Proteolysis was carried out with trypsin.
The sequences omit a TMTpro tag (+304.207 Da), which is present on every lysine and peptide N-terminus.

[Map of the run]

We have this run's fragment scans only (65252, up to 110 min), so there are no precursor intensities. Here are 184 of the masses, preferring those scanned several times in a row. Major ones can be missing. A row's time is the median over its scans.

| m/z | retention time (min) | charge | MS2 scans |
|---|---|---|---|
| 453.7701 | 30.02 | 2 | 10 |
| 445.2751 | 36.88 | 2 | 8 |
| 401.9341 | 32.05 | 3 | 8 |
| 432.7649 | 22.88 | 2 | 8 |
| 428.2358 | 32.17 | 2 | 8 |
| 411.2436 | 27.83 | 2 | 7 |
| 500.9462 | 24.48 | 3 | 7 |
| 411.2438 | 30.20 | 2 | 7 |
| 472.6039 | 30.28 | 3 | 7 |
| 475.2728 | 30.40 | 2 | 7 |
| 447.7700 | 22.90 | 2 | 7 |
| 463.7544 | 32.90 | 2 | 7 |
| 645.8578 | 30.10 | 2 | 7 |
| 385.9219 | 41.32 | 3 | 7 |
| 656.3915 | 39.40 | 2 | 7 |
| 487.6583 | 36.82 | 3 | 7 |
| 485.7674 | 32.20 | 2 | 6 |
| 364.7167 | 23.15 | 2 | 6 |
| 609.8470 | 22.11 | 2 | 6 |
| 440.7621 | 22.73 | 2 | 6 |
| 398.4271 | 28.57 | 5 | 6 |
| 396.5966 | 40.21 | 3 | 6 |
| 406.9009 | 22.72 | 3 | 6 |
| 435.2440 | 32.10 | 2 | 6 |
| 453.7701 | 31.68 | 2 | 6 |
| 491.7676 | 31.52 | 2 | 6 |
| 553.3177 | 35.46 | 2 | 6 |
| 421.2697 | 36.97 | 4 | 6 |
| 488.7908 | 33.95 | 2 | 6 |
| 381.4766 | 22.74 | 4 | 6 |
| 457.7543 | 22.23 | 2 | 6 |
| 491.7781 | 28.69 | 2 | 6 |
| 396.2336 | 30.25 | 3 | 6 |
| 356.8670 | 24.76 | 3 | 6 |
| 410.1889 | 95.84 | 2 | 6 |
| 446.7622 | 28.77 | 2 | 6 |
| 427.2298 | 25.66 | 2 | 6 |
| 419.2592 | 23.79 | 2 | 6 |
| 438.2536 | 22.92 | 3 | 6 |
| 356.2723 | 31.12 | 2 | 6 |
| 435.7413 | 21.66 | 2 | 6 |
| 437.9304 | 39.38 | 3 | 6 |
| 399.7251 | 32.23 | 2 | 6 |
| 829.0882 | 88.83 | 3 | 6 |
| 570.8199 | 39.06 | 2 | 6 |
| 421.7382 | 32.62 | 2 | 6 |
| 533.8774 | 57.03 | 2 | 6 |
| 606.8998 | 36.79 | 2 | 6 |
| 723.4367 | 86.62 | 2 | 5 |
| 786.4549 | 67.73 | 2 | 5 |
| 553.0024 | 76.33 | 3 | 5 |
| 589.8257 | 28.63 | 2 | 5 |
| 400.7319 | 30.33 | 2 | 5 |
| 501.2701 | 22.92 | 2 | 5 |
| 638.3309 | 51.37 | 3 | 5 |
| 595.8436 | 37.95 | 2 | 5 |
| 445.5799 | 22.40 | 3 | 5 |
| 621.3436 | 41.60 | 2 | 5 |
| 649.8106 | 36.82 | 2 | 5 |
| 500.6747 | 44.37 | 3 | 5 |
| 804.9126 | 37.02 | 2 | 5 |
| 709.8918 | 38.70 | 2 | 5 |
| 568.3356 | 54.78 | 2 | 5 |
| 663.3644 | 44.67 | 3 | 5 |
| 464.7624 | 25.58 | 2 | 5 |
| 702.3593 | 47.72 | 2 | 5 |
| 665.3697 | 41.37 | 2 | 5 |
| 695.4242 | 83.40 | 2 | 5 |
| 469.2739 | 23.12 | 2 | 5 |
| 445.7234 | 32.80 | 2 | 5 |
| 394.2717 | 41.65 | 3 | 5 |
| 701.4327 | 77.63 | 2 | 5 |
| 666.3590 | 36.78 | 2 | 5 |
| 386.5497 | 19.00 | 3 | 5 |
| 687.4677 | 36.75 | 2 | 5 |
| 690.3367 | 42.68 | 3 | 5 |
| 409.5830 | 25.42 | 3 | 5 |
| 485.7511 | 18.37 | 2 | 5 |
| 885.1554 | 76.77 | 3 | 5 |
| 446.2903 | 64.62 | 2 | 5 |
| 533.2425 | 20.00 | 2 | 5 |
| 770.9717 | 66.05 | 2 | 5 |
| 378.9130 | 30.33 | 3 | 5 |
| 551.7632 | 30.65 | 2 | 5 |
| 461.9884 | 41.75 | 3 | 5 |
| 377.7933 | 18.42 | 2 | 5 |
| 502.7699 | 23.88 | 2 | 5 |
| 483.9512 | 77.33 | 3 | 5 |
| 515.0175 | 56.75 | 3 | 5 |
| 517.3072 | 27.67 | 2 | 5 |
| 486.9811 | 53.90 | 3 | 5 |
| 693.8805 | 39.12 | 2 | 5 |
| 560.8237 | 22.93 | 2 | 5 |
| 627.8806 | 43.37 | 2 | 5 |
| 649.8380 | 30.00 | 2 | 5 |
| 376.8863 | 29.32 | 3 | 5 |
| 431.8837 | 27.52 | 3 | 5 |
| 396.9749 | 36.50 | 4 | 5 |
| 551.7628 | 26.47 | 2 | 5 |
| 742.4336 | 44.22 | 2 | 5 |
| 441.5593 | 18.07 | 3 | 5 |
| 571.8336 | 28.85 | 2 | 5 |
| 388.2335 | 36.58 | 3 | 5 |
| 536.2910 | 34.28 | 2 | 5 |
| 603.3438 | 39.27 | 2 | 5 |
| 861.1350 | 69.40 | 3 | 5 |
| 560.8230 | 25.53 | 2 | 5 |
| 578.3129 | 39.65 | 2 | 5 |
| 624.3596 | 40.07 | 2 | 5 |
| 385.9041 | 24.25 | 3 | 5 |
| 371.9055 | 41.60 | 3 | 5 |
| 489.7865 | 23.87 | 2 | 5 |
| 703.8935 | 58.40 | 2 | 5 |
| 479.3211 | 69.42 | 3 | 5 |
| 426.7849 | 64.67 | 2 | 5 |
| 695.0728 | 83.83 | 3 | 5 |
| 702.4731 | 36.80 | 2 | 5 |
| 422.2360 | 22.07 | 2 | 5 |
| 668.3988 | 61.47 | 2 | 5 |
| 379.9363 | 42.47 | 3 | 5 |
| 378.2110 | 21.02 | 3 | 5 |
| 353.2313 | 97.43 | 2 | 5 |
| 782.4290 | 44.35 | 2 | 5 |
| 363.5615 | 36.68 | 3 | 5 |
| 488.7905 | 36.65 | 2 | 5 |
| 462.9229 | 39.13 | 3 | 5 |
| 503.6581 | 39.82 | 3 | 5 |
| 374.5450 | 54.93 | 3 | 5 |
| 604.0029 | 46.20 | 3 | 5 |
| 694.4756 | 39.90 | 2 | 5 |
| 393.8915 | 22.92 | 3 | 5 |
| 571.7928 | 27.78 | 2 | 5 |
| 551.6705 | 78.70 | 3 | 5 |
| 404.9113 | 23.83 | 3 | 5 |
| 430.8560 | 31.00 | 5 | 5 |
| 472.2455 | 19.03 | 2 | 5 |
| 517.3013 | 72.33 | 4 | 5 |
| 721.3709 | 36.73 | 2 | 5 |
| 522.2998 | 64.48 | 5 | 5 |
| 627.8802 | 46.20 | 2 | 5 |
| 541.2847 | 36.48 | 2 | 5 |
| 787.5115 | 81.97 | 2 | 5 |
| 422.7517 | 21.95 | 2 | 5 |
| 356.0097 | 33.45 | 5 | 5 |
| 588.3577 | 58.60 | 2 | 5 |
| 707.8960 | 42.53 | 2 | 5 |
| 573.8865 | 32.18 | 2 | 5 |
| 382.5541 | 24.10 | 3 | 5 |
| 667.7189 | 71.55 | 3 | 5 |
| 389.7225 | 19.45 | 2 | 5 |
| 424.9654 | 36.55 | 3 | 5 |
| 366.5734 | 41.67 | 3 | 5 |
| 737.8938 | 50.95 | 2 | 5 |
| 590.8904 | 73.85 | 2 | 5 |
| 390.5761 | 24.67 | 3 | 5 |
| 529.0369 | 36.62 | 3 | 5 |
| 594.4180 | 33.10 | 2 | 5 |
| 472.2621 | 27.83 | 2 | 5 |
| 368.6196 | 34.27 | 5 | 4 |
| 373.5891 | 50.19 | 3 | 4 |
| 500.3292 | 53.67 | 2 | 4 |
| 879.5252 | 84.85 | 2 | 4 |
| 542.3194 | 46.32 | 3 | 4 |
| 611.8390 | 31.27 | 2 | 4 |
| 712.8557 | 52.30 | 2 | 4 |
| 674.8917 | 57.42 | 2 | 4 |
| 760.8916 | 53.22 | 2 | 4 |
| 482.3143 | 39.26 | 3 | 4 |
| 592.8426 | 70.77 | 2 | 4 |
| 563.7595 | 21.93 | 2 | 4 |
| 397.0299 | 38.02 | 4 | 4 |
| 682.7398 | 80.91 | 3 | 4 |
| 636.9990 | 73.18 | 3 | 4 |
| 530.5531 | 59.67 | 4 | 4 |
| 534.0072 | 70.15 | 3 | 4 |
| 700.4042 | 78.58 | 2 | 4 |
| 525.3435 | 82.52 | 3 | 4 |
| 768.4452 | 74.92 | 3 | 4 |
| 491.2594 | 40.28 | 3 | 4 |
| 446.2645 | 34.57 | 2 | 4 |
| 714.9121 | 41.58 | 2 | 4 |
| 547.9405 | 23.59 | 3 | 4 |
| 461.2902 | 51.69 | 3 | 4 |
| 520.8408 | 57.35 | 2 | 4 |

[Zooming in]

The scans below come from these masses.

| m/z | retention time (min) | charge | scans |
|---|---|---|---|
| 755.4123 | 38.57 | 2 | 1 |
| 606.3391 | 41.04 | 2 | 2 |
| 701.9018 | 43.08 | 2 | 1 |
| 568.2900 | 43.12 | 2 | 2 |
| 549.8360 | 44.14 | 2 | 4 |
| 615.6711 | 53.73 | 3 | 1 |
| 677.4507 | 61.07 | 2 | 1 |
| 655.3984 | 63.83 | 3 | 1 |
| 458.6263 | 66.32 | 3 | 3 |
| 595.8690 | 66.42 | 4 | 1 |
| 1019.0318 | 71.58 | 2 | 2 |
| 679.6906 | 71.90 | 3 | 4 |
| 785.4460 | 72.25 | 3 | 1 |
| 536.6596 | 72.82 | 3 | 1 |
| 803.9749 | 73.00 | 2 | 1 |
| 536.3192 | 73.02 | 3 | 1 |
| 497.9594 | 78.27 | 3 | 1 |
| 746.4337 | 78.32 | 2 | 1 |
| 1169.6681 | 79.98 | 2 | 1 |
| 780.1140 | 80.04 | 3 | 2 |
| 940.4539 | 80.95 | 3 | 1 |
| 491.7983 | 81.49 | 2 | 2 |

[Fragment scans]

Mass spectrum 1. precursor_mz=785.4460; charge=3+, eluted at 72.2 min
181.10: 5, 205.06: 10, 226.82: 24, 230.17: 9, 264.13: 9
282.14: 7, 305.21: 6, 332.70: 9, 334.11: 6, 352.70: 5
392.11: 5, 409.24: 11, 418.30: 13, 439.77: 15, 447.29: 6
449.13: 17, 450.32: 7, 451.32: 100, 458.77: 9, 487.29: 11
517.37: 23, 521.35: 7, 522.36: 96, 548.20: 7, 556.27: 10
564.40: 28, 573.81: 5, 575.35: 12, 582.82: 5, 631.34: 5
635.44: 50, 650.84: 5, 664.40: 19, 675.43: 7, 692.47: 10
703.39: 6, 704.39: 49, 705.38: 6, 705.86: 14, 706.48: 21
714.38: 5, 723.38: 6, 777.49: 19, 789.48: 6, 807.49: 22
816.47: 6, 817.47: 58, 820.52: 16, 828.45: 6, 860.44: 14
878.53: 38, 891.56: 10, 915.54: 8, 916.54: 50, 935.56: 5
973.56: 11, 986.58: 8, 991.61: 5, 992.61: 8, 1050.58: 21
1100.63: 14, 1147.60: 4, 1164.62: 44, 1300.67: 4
Call: LVM[+15.9949]LTGDNPTTANAIAK
Posterior probability: 99%
Alternatives: none in contention
Interpreted peaks: {"305.21": "cleaved tag", "418.30": "b(1)", "451.32": "y(1)", "517.37": "b(2)", "522.36": "y(2)", "556.27": "int(PTTANA)", "635.44": "y(3)", "664.40": "b(3)", "706.48": "y(4)", "777.49": "b(4)", "820.52": "y(5)", "878.53": "b(5)", "891.56": "y(6)", "935.56": "b(6)", "986.58": "b(7)-CH4SO", "992.61": "y(7)", "1050.58": "b(7)", "1100.63": "b(8)-CH4SO", "1147.60": "b(8)-NH3", "1164.62": "b(8)"}
Likely co-fragmented peptide: AAGAELVGM[+15.9949]EDLADQIK (3+), giving b(2) 447.29, y(2) 564.40, b(4) 575.35, y(3) 692.47, b(5) 704.39, y(4) 807.49, b(6) 817.47, b(7) 916.54, b(8) 973.56, y(6) 991.61

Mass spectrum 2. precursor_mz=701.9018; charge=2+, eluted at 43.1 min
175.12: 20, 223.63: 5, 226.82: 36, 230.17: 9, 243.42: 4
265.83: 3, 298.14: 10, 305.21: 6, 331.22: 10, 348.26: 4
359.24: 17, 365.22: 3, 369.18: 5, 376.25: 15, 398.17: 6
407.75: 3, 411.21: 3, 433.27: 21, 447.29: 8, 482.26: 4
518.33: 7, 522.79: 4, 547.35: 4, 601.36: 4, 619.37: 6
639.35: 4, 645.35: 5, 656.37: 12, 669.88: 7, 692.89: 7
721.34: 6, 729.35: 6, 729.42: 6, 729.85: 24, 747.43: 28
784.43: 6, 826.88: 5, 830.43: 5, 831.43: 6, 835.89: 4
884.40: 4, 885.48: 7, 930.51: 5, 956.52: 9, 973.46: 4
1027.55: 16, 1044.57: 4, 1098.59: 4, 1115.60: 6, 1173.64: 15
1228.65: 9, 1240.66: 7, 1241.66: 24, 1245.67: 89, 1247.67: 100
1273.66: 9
Call: AAATQPAEALR
Posterior probability: 99%
Alternatives: none in contention
Interpreted peaks: {"175.12": "y(1)", "298.14": "int(PAE)", "305.21": "cleaved tag", "348.26": "a(1)", "359.24": "y(3)", "369.18": "int(PAEA)", "376.25": "b(1)", "447.29": "b(2)", "482.26": "int(PAEAL)", "518.33": "b(3)", "601.36": "b(4)-H2O", "619.37": "b(4)", "639.35": "y(6)-NH3", "656.37": "y(6)", "692.89": "parent-H2O(2+)", "729.42": "b(5)-H2O", "747.43": "b(5)", "784.43": "y(7)", "885.48": "y(8)", "956.52": "y(9)", "1027.55": "y(10)", "1044.57": "b(8)", "1115.60": "b(9)"}

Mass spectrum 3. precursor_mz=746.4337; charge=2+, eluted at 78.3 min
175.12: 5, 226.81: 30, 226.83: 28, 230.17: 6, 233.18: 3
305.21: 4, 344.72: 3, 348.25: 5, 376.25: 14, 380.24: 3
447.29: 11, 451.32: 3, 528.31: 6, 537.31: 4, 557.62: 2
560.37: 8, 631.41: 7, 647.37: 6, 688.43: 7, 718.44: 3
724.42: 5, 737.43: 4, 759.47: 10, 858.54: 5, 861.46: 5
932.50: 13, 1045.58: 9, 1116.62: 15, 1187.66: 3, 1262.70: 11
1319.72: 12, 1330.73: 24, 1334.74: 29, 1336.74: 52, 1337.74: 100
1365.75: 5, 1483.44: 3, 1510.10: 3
Call: AALAGAVNTLMR
Posterior probability: 99%
Alternatives: none in contention
Interpreted peaks: {"175.12": "y(1)", "305.21": "cleaved tag", "348.25": "a(1)", "376.25": "b(1)", "447.29": "b(2)", "560.37": "b(3)", "631.41": "b(4)", "688.43": "b(5)", "737.43": "parent-H2O(2+)", "759.47": "b(6)", "858.54": "b(7)", "861.46": "y(8)", "932.50": "y(9)", "1045.58": "y(10)", "1116.62": "y(11)"}

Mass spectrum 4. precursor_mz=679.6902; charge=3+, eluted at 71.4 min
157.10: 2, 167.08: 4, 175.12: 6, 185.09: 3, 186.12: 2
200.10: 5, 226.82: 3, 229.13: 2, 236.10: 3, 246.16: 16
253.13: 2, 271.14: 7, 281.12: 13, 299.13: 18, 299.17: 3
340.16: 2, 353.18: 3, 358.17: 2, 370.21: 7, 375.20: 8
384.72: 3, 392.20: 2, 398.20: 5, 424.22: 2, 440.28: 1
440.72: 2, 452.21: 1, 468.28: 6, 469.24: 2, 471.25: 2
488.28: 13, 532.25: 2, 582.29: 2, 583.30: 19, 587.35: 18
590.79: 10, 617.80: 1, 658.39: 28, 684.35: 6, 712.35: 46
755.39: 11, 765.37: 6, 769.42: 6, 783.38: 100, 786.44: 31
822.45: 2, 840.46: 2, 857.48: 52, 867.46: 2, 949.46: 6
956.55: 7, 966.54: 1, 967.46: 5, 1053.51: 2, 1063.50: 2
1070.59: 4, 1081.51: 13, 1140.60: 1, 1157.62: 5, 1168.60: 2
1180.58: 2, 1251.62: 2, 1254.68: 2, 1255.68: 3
Call: YDEAPSNVAQAVIEAR
Posterior probability: 99%
Alternatives: none in contention
Interpreted peaks: {"157.10": "int(PS-CO)", "167.08": "int(PS-H2O)", "175.12": "y(1)", "185.09": "int(PS)", "200.10": "int(AQ)", "229.13": "y(2)-NH3", "246.16": "y(2)", "271.14": "int(AQA)", "281.12": "int(PSN-H2O)", "299.13": "int(PSN)", "299.17": "int(VAQ)", "358.17": "y(3)-NH3", "370.21": "int(VAQA)", "375.20": "y(3)", "384.72": "y(7)-H2O(2+)", "398.20": "int(PSNV)", "440.28": "a(1)", "468.28": "b(1)", "469.24": "int(PSNVA)", "471.25": "y(4)-NH3", "488.28": "y(4)", "583.30": "b(2)", "587.35": "y(5)", "658.39": "y(6)", "684.35": "a(3)", "712.35": "b(3)", "755.39": "a(4)", "765.37": "b(4)-H2O", "769.42": "y(7)-NH3", "783.38": "b(4)", "786.44": "y(7)", "840.46": "y(8)-NH3", "857.48": "y(8)", "949.46": "b(6)-H2O", "956.55": "y(9)", "967.46": "b(6)", "1053.51": "a(7)", "1063.50": "b(7)-H2O", "1070.59": "y(10)", "1081.51": "b(7)", "1140.60": "y(11)-NH3", "1157.62": "y(11)", "1180.58": "b(8)", "1251.62": "b(9)", "1254.68": "y(12)", "1255.68": "y(12) iso1"}

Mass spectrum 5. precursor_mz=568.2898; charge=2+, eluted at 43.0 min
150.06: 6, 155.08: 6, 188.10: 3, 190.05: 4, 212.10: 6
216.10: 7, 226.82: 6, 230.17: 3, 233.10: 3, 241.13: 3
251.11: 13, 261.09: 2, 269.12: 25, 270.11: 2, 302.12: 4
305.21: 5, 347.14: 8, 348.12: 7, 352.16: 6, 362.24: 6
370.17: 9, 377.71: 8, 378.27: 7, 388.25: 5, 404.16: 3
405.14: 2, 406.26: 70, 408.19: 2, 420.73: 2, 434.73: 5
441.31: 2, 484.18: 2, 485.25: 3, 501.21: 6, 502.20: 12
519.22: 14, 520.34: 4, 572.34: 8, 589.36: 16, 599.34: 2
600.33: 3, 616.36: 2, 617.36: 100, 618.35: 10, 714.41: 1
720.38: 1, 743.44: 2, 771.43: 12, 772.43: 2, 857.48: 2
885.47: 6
Call: TPNPGNTM
Posterior probability: 99%
Alternatives: none in contention
Interpreted peaks: {"150.06": "y(1)", "155.08": "int(PG)", "188.10": "int(NT-CO)", "212.10": "int(PN)", "216.10": "int(NT)", "233.10": "y(2)-H2O", "251.11": "y(2)", "269.12": "int(NPG)", "305.21": "cleaved tag", "347.14": "y(3)-H2O", "348.12": "y(3)-NH3", "370.17": "int(PGNT)", "378.27": "a(1)", "404.16": "y(4)-H2O", "405.14": "y(4)-NH3", "406.26": "b(1)", "501.21": "y(5)-H2O", "502.20": "y(5)-NH3", "519.22": "y(5)", "589.36": "a(3)", "599.34": "b(3)-H2O", "600.33": "b(3)-NH3", "617.36": "b(3)", "714.41": "b(4)", "743.44": "a(5)", "771.43": "b(5)", "857.48": "a(6)", "885.47": "b(6)"}

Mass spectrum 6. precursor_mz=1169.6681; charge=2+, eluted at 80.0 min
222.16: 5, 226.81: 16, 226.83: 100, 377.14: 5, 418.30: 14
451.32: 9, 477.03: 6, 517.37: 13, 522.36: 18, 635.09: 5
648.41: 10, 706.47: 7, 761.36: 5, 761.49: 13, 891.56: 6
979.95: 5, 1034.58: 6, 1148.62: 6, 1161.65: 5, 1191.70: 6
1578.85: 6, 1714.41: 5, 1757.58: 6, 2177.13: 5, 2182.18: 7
Against scan 1, this peptide measures about 15.99 Da lighter. The peaks in common include that scan's b(1), b(2), y(1), y(2), y(4) and y(6). Shifted by that mass: scan 1's b(3) to 648.41, b(4) to 761.49, b(7) to 1034.58, b(8) to 1148.62.
Call: LVMLTGDNPTTANAIAK
Posterior probability: 99%
Alternatives: none in contention
Interpreted peaks: {"418.30": "b(1)", "451.32": "y(1)", "517.37": "b(2)", "522.36": "y(2)", "648.41": "b(3)", "706.47": "y(4)", "761.49": "b(4)", "891.56": "y(6)", "1034.58": "b(7)", "1148.62": "b(8)"}

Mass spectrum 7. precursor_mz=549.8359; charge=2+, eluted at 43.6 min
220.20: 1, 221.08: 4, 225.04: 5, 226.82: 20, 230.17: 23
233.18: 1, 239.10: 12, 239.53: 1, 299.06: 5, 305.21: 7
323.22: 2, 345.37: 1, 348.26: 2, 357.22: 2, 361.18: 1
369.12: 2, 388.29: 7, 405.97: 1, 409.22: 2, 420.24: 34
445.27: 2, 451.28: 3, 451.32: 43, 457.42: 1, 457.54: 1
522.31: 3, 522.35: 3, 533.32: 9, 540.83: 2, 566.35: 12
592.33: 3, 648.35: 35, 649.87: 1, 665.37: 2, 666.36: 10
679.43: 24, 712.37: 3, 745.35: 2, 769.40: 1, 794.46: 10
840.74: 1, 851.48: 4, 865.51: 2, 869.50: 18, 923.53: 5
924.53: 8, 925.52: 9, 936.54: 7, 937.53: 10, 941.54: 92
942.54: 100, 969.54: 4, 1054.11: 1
Call: no reliable match

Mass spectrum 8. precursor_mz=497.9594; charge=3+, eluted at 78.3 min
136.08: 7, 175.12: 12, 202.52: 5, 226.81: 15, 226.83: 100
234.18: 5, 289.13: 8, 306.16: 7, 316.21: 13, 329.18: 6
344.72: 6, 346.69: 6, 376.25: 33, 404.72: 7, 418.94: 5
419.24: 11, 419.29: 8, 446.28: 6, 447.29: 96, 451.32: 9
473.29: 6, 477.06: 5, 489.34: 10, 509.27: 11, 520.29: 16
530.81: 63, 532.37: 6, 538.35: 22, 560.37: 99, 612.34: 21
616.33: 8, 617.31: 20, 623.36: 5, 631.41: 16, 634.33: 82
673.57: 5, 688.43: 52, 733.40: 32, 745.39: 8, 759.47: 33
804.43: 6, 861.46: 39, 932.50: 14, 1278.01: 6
The same neutral mass as scan 3, at another charge and at about the same time. Recurring here: scan 3's b(2), b(3), b(4), b(5), b(6), y(1), y(8) and y(9).
Call: AALAGAVNTLMR
Posterior probability: 99%
Alternatives: none in contention
Interpreted peaks: {"175.12": "y(1)", "289.13": "y(2)-NH3", "306.16": "y(2)", "329.18": "int(NTL)", "376.25": "b(1)", "419.24": "y(3)", "419.29": "a(2)", "447.29": "b(2)", "520.29": "y(4)", "560.37": "b(3)", "616.33": "y(5)-H2O", "617.31": "y(5)-NH3", "631.41": "b(4)", "634.33": "y(5)", "688.43": "b(5)", "733.40": "y(6)", "759.47": "b(6)", "861.46": "y(8)", "932.50": "y(9)"}

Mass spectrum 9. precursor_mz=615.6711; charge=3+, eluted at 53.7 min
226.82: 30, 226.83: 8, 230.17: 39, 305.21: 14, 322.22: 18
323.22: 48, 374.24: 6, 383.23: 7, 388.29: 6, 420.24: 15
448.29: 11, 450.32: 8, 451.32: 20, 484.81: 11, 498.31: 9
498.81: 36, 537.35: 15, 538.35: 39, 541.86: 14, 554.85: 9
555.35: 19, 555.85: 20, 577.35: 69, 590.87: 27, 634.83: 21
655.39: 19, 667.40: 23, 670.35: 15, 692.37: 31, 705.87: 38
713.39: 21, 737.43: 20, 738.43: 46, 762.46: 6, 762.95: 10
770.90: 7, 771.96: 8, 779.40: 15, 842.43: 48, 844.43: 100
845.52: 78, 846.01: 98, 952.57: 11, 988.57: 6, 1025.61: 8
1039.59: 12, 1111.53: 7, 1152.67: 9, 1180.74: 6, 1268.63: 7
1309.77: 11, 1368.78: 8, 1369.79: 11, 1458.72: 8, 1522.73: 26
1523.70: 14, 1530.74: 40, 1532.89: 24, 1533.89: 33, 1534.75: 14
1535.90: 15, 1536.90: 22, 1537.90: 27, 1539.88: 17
Call: DEGKDDAAFLR
Posterior probability: 99%
Alternatives: none in contention
Interpreted peaks: {"305.21": "cleaved tag", "420.24": "b(1)", "577.35": "y(5)", "634.83": "b(6)(2+)", "670.35": "b(7)(2+)", "692.37": "y(6)", "705.87": "b(8)(2+)", "713.39": "y(10)(2+)", "779.40": "b(9)(2+)"}

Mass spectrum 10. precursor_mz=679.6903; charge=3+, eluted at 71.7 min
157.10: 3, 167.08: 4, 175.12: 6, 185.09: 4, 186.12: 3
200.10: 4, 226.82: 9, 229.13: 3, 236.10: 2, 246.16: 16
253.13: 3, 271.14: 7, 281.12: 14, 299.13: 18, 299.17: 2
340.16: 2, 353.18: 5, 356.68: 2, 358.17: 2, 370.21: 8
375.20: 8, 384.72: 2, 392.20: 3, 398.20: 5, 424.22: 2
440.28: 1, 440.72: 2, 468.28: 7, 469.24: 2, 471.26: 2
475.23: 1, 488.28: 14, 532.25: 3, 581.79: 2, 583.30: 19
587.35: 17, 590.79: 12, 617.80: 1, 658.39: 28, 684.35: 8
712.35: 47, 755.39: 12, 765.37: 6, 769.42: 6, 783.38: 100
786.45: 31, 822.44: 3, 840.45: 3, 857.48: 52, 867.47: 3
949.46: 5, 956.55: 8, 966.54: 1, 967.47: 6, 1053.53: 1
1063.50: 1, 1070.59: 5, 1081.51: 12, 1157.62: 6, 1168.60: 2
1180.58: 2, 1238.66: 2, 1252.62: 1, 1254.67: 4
Same precursor as scan 4 and at about the same time. Shared peaks include scan 4's y(5), y(6), y(7), y(8), y(9), y(10), y(11) and y(12).
Call: YDEAPSNVAQAVIEAR
Posterior probability: 99%
Alternatives: none in contention
Interpreted peaks: {"157.10": "int(PS-CO)", "167.08": "int(PS-H2O)", "175.12": "y(1)", "185.09": "int(PS)", "200.10": "int(AQ)", "229.13": "y(2)-NH3", "246.16": "y(2)", "271.14": "int(AQA)", "281.12": "int(PSN-H2O)", "299.13": "int(PSN)", "299.17": "int(VAQ)", "358.17": "y(3)-NH3", "370.21": "int(VAQA)", "375.20": "y(3)", "384.72": "y(7)-H2O(2+)", "398.20": "int(PSNV)", "440.28": "a(1)", "468.28": "b(1)", "469.24": "int(PSNVA)", "471.26": "y(4)-NH3", "488.28": "y(4)", "583.30": "b(2)", "587.35": "y(5)", "658.39": "y(6)", "684.35": "a(3)", "712.35": "b(3)", "755.39": "a(4)", "765.37": "b(4)-H2O", "769.42": "y(7)-NH3", "783.38": "b(4)", "786.45": "y(7)", "840.45": "y(8)-NH3", "857.48": "y(8)", "949.46": "b(6)-H2O", "956.55": "y(9)", "967.47": "b(6)", "1063.50": "b(7)-H2O", "1070.59": "y(10)", "1081.51": "b(7)", "1157.62": "y(11)", "1180.58": "b(8)", "1254.67": "y(12)"}

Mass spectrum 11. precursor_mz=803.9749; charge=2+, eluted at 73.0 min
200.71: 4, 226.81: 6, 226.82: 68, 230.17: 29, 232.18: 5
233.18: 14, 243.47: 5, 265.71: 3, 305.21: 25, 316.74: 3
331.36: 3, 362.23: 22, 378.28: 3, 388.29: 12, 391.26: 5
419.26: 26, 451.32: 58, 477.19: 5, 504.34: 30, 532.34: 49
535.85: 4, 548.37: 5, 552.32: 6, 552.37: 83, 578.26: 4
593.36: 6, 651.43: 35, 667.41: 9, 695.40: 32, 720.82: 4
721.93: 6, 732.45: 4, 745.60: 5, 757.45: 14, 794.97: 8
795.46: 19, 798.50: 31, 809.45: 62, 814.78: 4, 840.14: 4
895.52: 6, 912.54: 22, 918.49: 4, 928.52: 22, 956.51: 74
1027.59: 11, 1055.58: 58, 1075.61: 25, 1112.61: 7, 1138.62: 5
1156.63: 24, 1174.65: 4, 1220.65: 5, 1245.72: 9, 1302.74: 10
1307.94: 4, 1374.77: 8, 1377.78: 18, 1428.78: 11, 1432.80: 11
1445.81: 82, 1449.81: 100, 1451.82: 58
Call: GGIYNFVTK
Posterior probability: 99%
Alternatives: none in contention
Interpreted peaks: {"305.21": "cleaved tag", "362.23": "b(1)", "391.26": "a(2)", "419.26": "b(2)", "451.32": "y(1)", "504.34": "a(3)", "532.34": "b(3)", "552.37": "y(2)", "651.43": "y(3)", "667.41": "a(4)", "695.40": "b(4)", "794.97": "parent-H2O(2+)", "795.46": "parent-NH3(2+)", "798.50": "y(4)", "809.45": "b(5)", "895.52": "y(5)-NH3", "912.54": "y(5)", "928.52": "a(6)", "956.51": "b(6)", "1027.59": "a(7)", "1055.58": "b(7)", "1075.61": "y(6)", "1138.62": "b(8)-H2O", "1156.63": "b(8)", "1245.72": "y(8)"}

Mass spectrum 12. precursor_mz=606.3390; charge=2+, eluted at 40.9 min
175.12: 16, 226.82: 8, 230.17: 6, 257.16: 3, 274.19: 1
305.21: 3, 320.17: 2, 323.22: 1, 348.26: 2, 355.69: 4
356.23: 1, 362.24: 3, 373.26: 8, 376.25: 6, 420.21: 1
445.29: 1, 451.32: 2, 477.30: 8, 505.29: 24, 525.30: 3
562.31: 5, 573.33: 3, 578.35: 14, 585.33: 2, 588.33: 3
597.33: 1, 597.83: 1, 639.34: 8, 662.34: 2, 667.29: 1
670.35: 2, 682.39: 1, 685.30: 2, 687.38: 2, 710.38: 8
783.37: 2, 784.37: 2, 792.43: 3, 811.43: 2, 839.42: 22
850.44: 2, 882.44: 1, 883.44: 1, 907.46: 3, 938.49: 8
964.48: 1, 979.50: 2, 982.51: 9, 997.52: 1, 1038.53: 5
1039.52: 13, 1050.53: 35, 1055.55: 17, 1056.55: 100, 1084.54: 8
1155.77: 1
Call: GYNAEVVR
Posterior probability: 99%
Alternatives: none in contention
Interpreted peaks: {"175.12": "y(1)", "257.16": "y(2)-NH3", "274.19": "y(2)", "305.21": "cleaved tag", "356.23": "y(3)-NH3", "362.24": "b(1)", "373.26": "y(3)", "525.30": "b(2)", "573.33": "y(5)", "597.33": "parent-H2O(2+)", "597.83": "parent-NH3(2+)", "639.34": "b(3)", "670.35": "y(6)-NH3", "682.39": "a(4)", "687.38": "y(6)", "710.38": "b(4)", "811.43": "a(5)", "839.42": "b(5)", "850.44": "y(7)", "938.49": "b(6)"}

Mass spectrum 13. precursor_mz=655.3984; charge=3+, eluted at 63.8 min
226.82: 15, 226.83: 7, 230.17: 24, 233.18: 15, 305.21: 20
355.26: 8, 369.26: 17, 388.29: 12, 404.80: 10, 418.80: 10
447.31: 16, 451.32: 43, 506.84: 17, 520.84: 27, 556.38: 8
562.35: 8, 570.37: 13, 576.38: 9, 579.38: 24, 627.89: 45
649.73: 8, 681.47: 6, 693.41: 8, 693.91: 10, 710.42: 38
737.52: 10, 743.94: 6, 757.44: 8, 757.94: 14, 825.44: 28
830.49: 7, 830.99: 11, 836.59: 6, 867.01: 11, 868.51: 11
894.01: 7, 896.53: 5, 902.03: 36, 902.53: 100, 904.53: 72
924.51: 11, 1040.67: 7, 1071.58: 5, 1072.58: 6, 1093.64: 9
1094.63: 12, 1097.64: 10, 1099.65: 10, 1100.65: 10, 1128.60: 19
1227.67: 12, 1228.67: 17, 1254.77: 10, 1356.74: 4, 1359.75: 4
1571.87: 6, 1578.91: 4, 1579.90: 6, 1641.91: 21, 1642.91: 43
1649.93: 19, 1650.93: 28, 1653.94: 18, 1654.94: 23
Call: KVGFVDMQK
Posterior probability: 99%
Alternatives: none in contention
Interpreted peaks: {"305.21": "cleaved tag", "369.26": "b(1)(2+)", "418.80": "b(2)(2+)", "447.31": "b(3)(2+)", "451.32": "y(1)", "520.84": "b(4)(2+)", "562.35": "y(2)-NH3", "570.37": "b(5)(2+)", "579.38": "y(2)", "627.89": "b(6)(2+)", "649.73": "parent-NH3(3+)", "693.41": "b(7)(2+)", "693.91": "b(7)(2+) iso1", "710.42": "y(3)", "737.52": "b(1)", "757.44": "b(8)(2+)", "757.94": "b(8)(2+) iso1", "825.44": "y(4)", "836.59": "b(2)", "924.51": "y(5)", "1040.67": "b(4)", "1071.58": "y(6)", "1072.58": "y(6) iso1", "1128.60": "y(7)", "1227.67": "y(8)", "1228.67": "y(8) iso1", "1254.77": "b(6)"}

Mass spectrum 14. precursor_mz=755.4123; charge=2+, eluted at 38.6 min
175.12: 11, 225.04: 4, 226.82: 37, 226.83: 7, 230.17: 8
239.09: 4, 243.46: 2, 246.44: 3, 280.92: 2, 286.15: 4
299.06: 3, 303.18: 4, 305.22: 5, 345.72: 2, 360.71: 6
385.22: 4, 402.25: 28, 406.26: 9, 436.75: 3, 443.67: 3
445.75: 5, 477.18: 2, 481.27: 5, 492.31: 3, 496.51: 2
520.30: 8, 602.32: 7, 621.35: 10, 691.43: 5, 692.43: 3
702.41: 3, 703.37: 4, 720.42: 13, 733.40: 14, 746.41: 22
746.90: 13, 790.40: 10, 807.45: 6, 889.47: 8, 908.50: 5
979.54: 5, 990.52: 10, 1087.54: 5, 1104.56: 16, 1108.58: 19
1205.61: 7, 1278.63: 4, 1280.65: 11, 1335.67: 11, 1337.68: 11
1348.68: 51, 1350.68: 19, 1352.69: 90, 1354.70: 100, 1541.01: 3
Call: TNTVSTAEVGAR
Posterior probability: 99%
Alternatives: none in contention
Interpreted peaks: {"175.12": "y(1)", "286.15": "y(3)-NH3", "303.18": "y(3)", "305.22": "cleaved tag", "385.22": "y(4)-NH3", "402.25": "y(4)", "406.26": "b(1)", "492.31": "a(2)", "520.30": "b(2)", "602.32": "y(6)", "621.35": "b(3)", "692.43": "a(4)", "702.41": "b(4)-H2O", "703.37": "y(7)", "720.42": "b(4)", "746.41": "parent-H2O(2+)", "746.90": "parent-NH3(2+)", "790.40": "y(8)", "807.45": "b(5)", "889.47": "y(9)", "908.50": "b(6)", "979.54": "b(7)", "990.52": "y(10)", "1087.54": "y(11)-NH3", "1104.56": "y(11)", "1108.58": "b(8)"}

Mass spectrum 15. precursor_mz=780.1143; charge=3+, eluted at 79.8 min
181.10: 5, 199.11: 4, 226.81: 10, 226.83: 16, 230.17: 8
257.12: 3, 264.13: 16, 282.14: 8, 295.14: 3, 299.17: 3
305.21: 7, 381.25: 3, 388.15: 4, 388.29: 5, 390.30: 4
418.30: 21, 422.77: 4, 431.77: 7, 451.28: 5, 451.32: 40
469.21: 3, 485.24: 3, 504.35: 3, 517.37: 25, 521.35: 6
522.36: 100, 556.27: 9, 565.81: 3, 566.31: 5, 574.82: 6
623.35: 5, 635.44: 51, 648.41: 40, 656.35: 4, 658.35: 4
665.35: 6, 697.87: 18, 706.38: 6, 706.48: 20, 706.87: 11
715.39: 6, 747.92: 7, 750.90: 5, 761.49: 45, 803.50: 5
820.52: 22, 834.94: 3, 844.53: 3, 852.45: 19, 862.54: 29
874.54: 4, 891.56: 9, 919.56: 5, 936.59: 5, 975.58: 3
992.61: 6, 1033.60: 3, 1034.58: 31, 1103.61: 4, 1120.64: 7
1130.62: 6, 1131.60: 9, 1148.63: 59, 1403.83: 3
Same neutral mass as scan 6, in a different charge state and at about the same time. The peaks in common include that scan's b(3), b(4), b(7), b(8), y(1), y(2), y(4) and y(6).
Call: LVMLTGDNPTTANAIAK
Posterior probability: 99%
Alternatives: none in contention
Interpreted peaks: {"181.10": "int(PT-H2O)", "199.11": "int(PT)", "257.12": "int(ANA)", "299.17": "int(NAI)", "305.21": "cleaved tag", "388.15": "int(TGDN)", "390.30": "a(1)", "418.30": "b(1)", "451.32": "y(1)", "485.24": "int(PTTAN)", "504.35": "y(2)-H2O", "517.37": "b(2)", "522.36": "y(2)", "556.27": "int(PTTANA)", "635.44": "y(3)", "648.41": "b(3)", "706.48": "y(4)", "761.49": "b(4)", "803.50": "y(5)-NH3", "820.52": "y(5)", "844.53": "b(5)-H2O", "862.54": "b(5)", "874.54": "y(6)-NH3", "891.56": "y(6)", "919.56": "b(6)", "975.58": "y(7)-NH3", "992.61": "y(7)", "1034.58": "b(7)", "1120.64": "a(8)", "1130.62": "b(8)-H2O", "1131.60": "b(8)-NH3", "1148.63": "b(8)"}

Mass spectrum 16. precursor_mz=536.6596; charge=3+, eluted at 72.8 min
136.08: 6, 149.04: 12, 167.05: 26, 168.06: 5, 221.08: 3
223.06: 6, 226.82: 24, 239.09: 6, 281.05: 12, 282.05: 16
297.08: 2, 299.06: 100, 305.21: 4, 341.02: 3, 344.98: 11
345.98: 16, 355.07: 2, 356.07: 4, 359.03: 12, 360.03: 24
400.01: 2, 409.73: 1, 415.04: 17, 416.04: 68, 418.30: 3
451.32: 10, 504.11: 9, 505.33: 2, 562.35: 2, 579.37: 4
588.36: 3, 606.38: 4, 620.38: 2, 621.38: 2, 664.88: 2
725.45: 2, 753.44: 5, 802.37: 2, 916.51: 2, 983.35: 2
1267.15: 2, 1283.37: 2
Call: TVTFYIQK
Posterior probability: 90%
Alternatives: none in contention
Interpreted peaks: {"136.08": "immonium Y", "305.21": "cleaved tag", "451.32": "y(1)", "505.33": "b(2)", "562.35": "y(2)-NH3", "579.37": "y(2)", "588.36": "b(3)-H2O", "606.38": "b(3)", "725.45": "a(4)", "753.44": "b(4)", "916.51": "b(5)"}

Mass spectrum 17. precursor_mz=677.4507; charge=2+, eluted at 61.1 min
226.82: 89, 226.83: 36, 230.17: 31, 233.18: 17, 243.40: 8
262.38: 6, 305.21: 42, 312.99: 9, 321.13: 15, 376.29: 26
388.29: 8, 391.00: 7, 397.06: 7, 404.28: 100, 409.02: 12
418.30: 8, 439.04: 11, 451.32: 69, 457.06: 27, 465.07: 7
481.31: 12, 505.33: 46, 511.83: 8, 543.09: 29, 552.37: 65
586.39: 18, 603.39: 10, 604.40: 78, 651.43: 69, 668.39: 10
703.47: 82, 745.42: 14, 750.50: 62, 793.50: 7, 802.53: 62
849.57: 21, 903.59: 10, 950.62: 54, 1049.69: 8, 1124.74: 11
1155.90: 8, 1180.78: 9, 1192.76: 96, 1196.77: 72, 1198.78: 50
Call: VTVVVTK
Posterior probability: 99%
Alternatives: none in contention
Interpreted peaks: {"305.21": "cleaved tag", "376.29": "a(1)", "404.28": "b(1)", "451.32": "y(1)", "505.33": "b(2)", "552.37": "y(2)", "586.39": "b(3)-H2O", "604.40": "b(3)", "651.43": "y(3)", "703.47": "b(4)", "750.50": "y(4)", "802.53": "b(5)", "849.57": "y(5)", "903.59": "b(6)", "950.62": "y(6)"}

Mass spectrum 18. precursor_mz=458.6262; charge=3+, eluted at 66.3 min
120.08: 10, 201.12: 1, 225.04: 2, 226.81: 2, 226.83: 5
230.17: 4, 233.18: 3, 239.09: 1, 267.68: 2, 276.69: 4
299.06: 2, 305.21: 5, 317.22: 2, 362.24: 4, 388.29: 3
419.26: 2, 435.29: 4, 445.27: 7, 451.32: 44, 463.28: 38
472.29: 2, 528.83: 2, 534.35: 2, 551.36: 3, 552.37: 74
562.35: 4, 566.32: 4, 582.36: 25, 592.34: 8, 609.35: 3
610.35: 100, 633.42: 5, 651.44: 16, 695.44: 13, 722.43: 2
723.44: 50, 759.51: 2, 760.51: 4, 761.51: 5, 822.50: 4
Call: GTFLVTK
Posterior probability: 99%
Alternatives: none in contention
Interpreted peaks: {"120.08": "immonium F", "201.12": "int(VT)", "267.68": "y(2)-H2O(2+)", "276.69": "y(2)(2+)", "305.21": "cleaved tag", "317.22": "y(3)-H2O(2+)", "362.24": "b(1)", "435.29": "a(2)", "445.27": "b(2)-H2O", "451.32": "y(1)", "463.28": "b(2)", "534.35": "y(2)-H2O", "552.37": "y(2)", "582.36": "a(3)", "592.34": "b(3)-H2O", "610.35": "b(3)", "633.42": "y(3)-H2O", "651.44": "y(3)", "695.44": "a(4)", "723.44": "b(4)", "822.50": "b(5)"}

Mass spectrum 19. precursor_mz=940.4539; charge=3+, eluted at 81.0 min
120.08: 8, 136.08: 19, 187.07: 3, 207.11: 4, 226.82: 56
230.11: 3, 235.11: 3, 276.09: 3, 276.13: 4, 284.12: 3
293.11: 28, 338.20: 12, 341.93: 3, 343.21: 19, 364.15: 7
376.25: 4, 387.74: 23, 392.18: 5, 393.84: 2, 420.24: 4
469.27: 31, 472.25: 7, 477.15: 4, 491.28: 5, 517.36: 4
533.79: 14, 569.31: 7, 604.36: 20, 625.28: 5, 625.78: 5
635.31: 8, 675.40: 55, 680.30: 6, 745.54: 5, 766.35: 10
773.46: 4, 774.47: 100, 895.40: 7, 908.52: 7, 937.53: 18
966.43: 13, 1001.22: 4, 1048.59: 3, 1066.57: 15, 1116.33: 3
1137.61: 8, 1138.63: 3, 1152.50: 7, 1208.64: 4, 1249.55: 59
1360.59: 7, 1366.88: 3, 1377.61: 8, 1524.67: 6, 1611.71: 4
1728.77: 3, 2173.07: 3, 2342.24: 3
Call: DAIAVYEAASFQPGEAEMYEPAR
Posterior probability: 99%
Alternatives: none in contention
Interpreted peaks: {"120.08": "immonium F", "136.08": "immonium Y", "187.07": "int(GE)", "207.11": "int(SF-CO)", "230.11": "int(AAS)", "235.11": "int(SF)", "276.13": "int(FQ)", "284.12": "int(PGE)", "293.11": "int(YE)", "343.21": "y(3)", "364.15": "int(YEA)", "392.18": "int(VYE)", "420.24": "b(1)", "472.25": "y(4)", "491.28": "b(2)", "604.36": "b(3)", "625.28": "y(11)(2+)", "625.78": "y(11)(2+) iso1", "635.31": "y(5)", "675.40": "b(4)", "680.30": "y(12)-H2O(2+)", "766.35": "y(6)", "774.47": "b(5)", "895.40": "y(7)", "937.53": "b(6)", "966.43": "y(8)", "1066.57": "b(7)", "1137.61": "b(8)", "1152.50": "y(10)", "1208.64": "b(9)", "1249.55": "y(11)", "1360.59": "y(12)-NH3", "1377.61": "y(12)", "1524.67": "y(13)", "1611.71": "y(14)"}

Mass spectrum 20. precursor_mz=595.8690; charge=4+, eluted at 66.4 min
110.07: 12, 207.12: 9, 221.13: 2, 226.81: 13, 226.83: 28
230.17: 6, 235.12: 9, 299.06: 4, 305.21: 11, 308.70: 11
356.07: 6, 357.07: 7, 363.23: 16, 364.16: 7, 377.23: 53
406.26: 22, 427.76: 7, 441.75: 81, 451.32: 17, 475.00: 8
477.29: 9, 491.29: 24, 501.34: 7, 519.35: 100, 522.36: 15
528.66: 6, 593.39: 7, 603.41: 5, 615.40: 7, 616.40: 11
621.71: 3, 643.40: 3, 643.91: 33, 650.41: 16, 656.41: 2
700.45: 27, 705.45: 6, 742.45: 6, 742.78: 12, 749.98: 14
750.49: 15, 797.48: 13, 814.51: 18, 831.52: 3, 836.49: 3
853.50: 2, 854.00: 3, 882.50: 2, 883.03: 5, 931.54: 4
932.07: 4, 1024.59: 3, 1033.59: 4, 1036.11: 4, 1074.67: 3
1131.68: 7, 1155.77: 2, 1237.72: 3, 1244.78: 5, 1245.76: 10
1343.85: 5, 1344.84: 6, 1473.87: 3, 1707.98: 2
Call: TIPHEVIGKFGAAK
Posterior probability: 99%
Alternatives: none in contention
Interpreted peaks: {"110.07": "immonium H", "207.12": "int(PH-CO)", "235.12": "int(PH)", "305.21": "cleaved tag", "364.16": "int(PHE)", "377.23": "b(4)(2+)", "406.26": "b(1)", "441.75": "b(5)(2+)", "451.32": "y(1)", "491.29": "b(6)(2+)", "501.34": "b(2)-H2O", "519.35": "b(2)", "522.36": "y(2)", "528.66": "b(9)(3+)", "593.39": "y(3)", "603.41": "int(IGK)", "615.40": "y(6)(2+)", "616.40": "b(3)", "643.91": "y(7)(2+)", "650.41": "y(4)", "700.45": "y(8)(2+)", "749.98": "y(9)(2+)", "750.49": "int(IGKF)", "797.48": "y(5)", "814.51": "y(10)(2+)", "882.50": "b(5)", "883.03": "y(11)(2+)"}

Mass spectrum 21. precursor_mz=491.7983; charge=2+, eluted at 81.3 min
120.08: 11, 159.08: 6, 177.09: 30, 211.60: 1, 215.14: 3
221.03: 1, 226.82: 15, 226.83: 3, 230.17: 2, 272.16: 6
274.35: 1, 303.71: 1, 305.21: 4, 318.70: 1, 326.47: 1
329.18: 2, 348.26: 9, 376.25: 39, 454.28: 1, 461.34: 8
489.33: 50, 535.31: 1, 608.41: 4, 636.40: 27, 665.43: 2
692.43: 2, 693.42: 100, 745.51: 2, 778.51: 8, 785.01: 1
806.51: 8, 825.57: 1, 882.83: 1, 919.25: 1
Call: AIFGITG
Posterior probability: 70%
Alternatives: none in contention
Interpreted peaks: {"120.08": "immonium F", "159.08": "y(2)-H2O", "177.09": "y(2)", "215.14": "int(IT)", "272.16": "y(3)-H2O", "305.21": "cleaved tag", "329.18": "y(4)-H2O", "348.26": "a(1)", "376.25": "b(1)", "461.34": "a(2)", "489.33": "b(2)", "608.41": "a(3)", "636.40": "b(3)", "665.43": "a(4)", "693.42": "b(4)", "778.51": "a(5)", "806.51": "b(5)"}

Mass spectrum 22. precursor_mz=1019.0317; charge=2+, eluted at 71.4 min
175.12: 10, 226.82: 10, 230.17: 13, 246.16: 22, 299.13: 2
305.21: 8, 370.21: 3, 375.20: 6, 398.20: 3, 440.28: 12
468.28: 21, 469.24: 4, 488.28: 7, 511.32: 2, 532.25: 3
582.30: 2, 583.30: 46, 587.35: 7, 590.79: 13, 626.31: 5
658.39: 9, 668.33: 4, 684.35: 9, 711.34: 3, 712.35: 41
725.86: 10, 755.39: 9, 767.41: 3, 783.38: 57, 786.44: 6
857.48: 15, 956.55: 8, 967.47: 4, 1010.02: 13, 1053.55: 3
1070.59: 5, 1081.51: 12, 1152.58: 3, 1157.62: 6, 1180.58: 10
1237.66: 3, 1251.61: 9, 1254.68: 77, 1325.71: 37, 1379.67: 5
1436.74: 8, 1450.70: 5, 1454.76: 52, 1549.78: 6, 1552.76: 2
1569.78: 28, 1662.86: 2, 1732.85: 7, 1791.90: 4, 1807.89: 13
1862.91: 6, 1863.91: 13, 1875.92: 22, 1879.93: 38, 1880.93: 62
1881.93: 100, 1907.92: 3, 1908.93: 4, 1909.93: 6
The same neutral mass as scan 4, in a different charge state and at about the same time. Shared peaks include that scan's y(5), y(6), y(7), y(8), y(9), y(10), y(11) and y(12).
Call: YDEAPSNVAQAVIEAR
Posterior probability: 99%
Alternatives: none in contention
Interpreted peaks: {"175.12": "y(1)", "246.16": "y(2)", "299.13": "int(PSN)", "305.21": "cleaved tag", "370.21": "int(VAQA)", "375.20": "y(3)", "398.20": "int(PSNV)", "440.28": "a(1)", "468.28": "b(1)", "469.24": "int(PSNVA)", "488.28": "y(4)", "583.30": "b(2)", "587.35": "y(5)", "658.39": "y(6)", "684.35": "a(3)", "712.35": "b(3)", "755.39": "a(4)", "783.38": "b(4)", "786.44": "y(7)", "857.48": "y(8)", "956.55": "y(9)", "967.47": "b(6)", "1010.02": "parent-H2O(2+)", "1070.59": "y(10)", "1081.51": "b(7)", "1152.58": "a(8)", "1157.62": "y(11)", "1180.58": "b(8)", "1237.66": "y(12)-NH3", "1251.61": "b(9)", "1254.68": "y(12)", "1325.71": "y(13)", "1379.67": "b(10)", "1436.74": "y(14)-H2O", "1450.70": "b(11)", "1454.76": "y(14)", "1549.78": "b(12)", "1552.76": "y(15)-NH3", "1569.78": "y(15)", "1662.86": "b(13)", "1791.90": "b(14)"}

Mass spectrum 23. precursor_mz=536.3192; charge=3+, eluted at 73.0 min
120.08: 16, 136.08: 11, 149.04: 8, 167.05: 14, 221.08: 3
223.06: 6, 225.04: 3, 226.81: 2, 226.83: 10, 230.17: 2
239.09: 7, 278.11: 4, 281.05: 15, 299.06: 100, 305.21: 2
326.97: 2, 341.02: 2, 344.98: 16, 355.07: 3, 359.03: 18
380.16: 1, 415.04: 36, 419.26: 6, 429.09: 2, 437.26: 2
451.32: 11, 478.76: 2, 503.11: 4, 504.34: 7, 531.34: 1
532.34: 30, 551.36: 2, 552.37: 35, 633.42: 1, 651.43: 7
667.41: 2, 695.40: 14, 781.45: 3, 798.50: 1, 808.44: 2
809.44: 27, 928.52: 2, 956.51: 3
The same neutral mass as scan 11, at another charge and at about the same time. The peaks in common include scan 11's b(3), b(4), b(5), b(6), y(1), y(2), y(3) and y(4).
Call: GGIYNFVTK
Posterior probability: 99%
Alternatives: none in contention
Interpreted peaks: {"120.08": "immonium F", "136.08": "immonium Y", "305.21": "cleaved tag", "419.26": "b(2)", "451.32": "y(1)", "504.34": "a(3)", "532.34": "b(3)", "552.37": "y(2)", "633.42": "y(3)-H2O", "651.43": "y(3)", "667.41": "a(4)", "695.40": "b(4)", "781.45": "a(5)", "798.50": "y(4)", "809.44": "b(5)", "928.52": "a(6)", "956.51": "b(6)"}

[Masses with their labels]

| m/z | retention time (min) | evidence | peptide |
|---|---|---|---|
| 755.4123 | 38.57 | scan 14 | TNTVSTAEVGAR |
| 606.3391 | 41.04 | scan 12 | GYNAEVVR |
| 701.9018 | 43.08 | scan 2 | AAATQPAEALR |
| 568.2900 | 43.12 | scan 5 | TPNPGNTM |
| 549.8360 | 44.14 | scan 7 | unassigned |
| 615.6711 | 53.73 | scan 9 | DEGKDDAAFLR |
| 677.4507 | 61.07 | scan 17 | VTVVVTK |
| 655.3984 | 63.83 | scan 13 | KVGFVDMQK |
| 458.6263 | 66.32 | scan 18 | GTFLVTK |
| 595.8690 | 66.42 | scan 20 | TIPHEVIGKFGAAK |
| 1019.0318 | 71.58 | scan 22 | YDEAPSNVAQAVIEAR |
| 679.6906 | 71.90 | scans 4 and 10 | YDEAPSNVAQAVIEAR |
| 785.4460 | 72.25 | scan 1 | LVM[+15.9949]LTGDNPTTANAIAK |
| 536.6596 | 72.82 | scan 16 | TVTFYIQK |
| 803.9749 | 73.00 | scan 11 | GGIYNFVTK |
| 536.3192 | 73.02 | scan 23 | GGIYNFVTK |
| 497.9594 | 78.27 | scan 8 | AALAGAVNTLMR |
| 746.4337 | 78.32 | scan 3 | AALAGAVNTLMR |
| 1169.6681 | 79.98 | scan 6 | LVMLTGDNPTTANAIAK |
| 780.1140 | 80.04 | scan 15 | LVMLTGDNPTTANAIAK |
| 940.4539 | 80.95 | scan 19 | DAIAVYEAASFQPGEAEMYEPAR |
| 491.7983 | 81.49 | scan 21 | AIFGITG (uncertain) |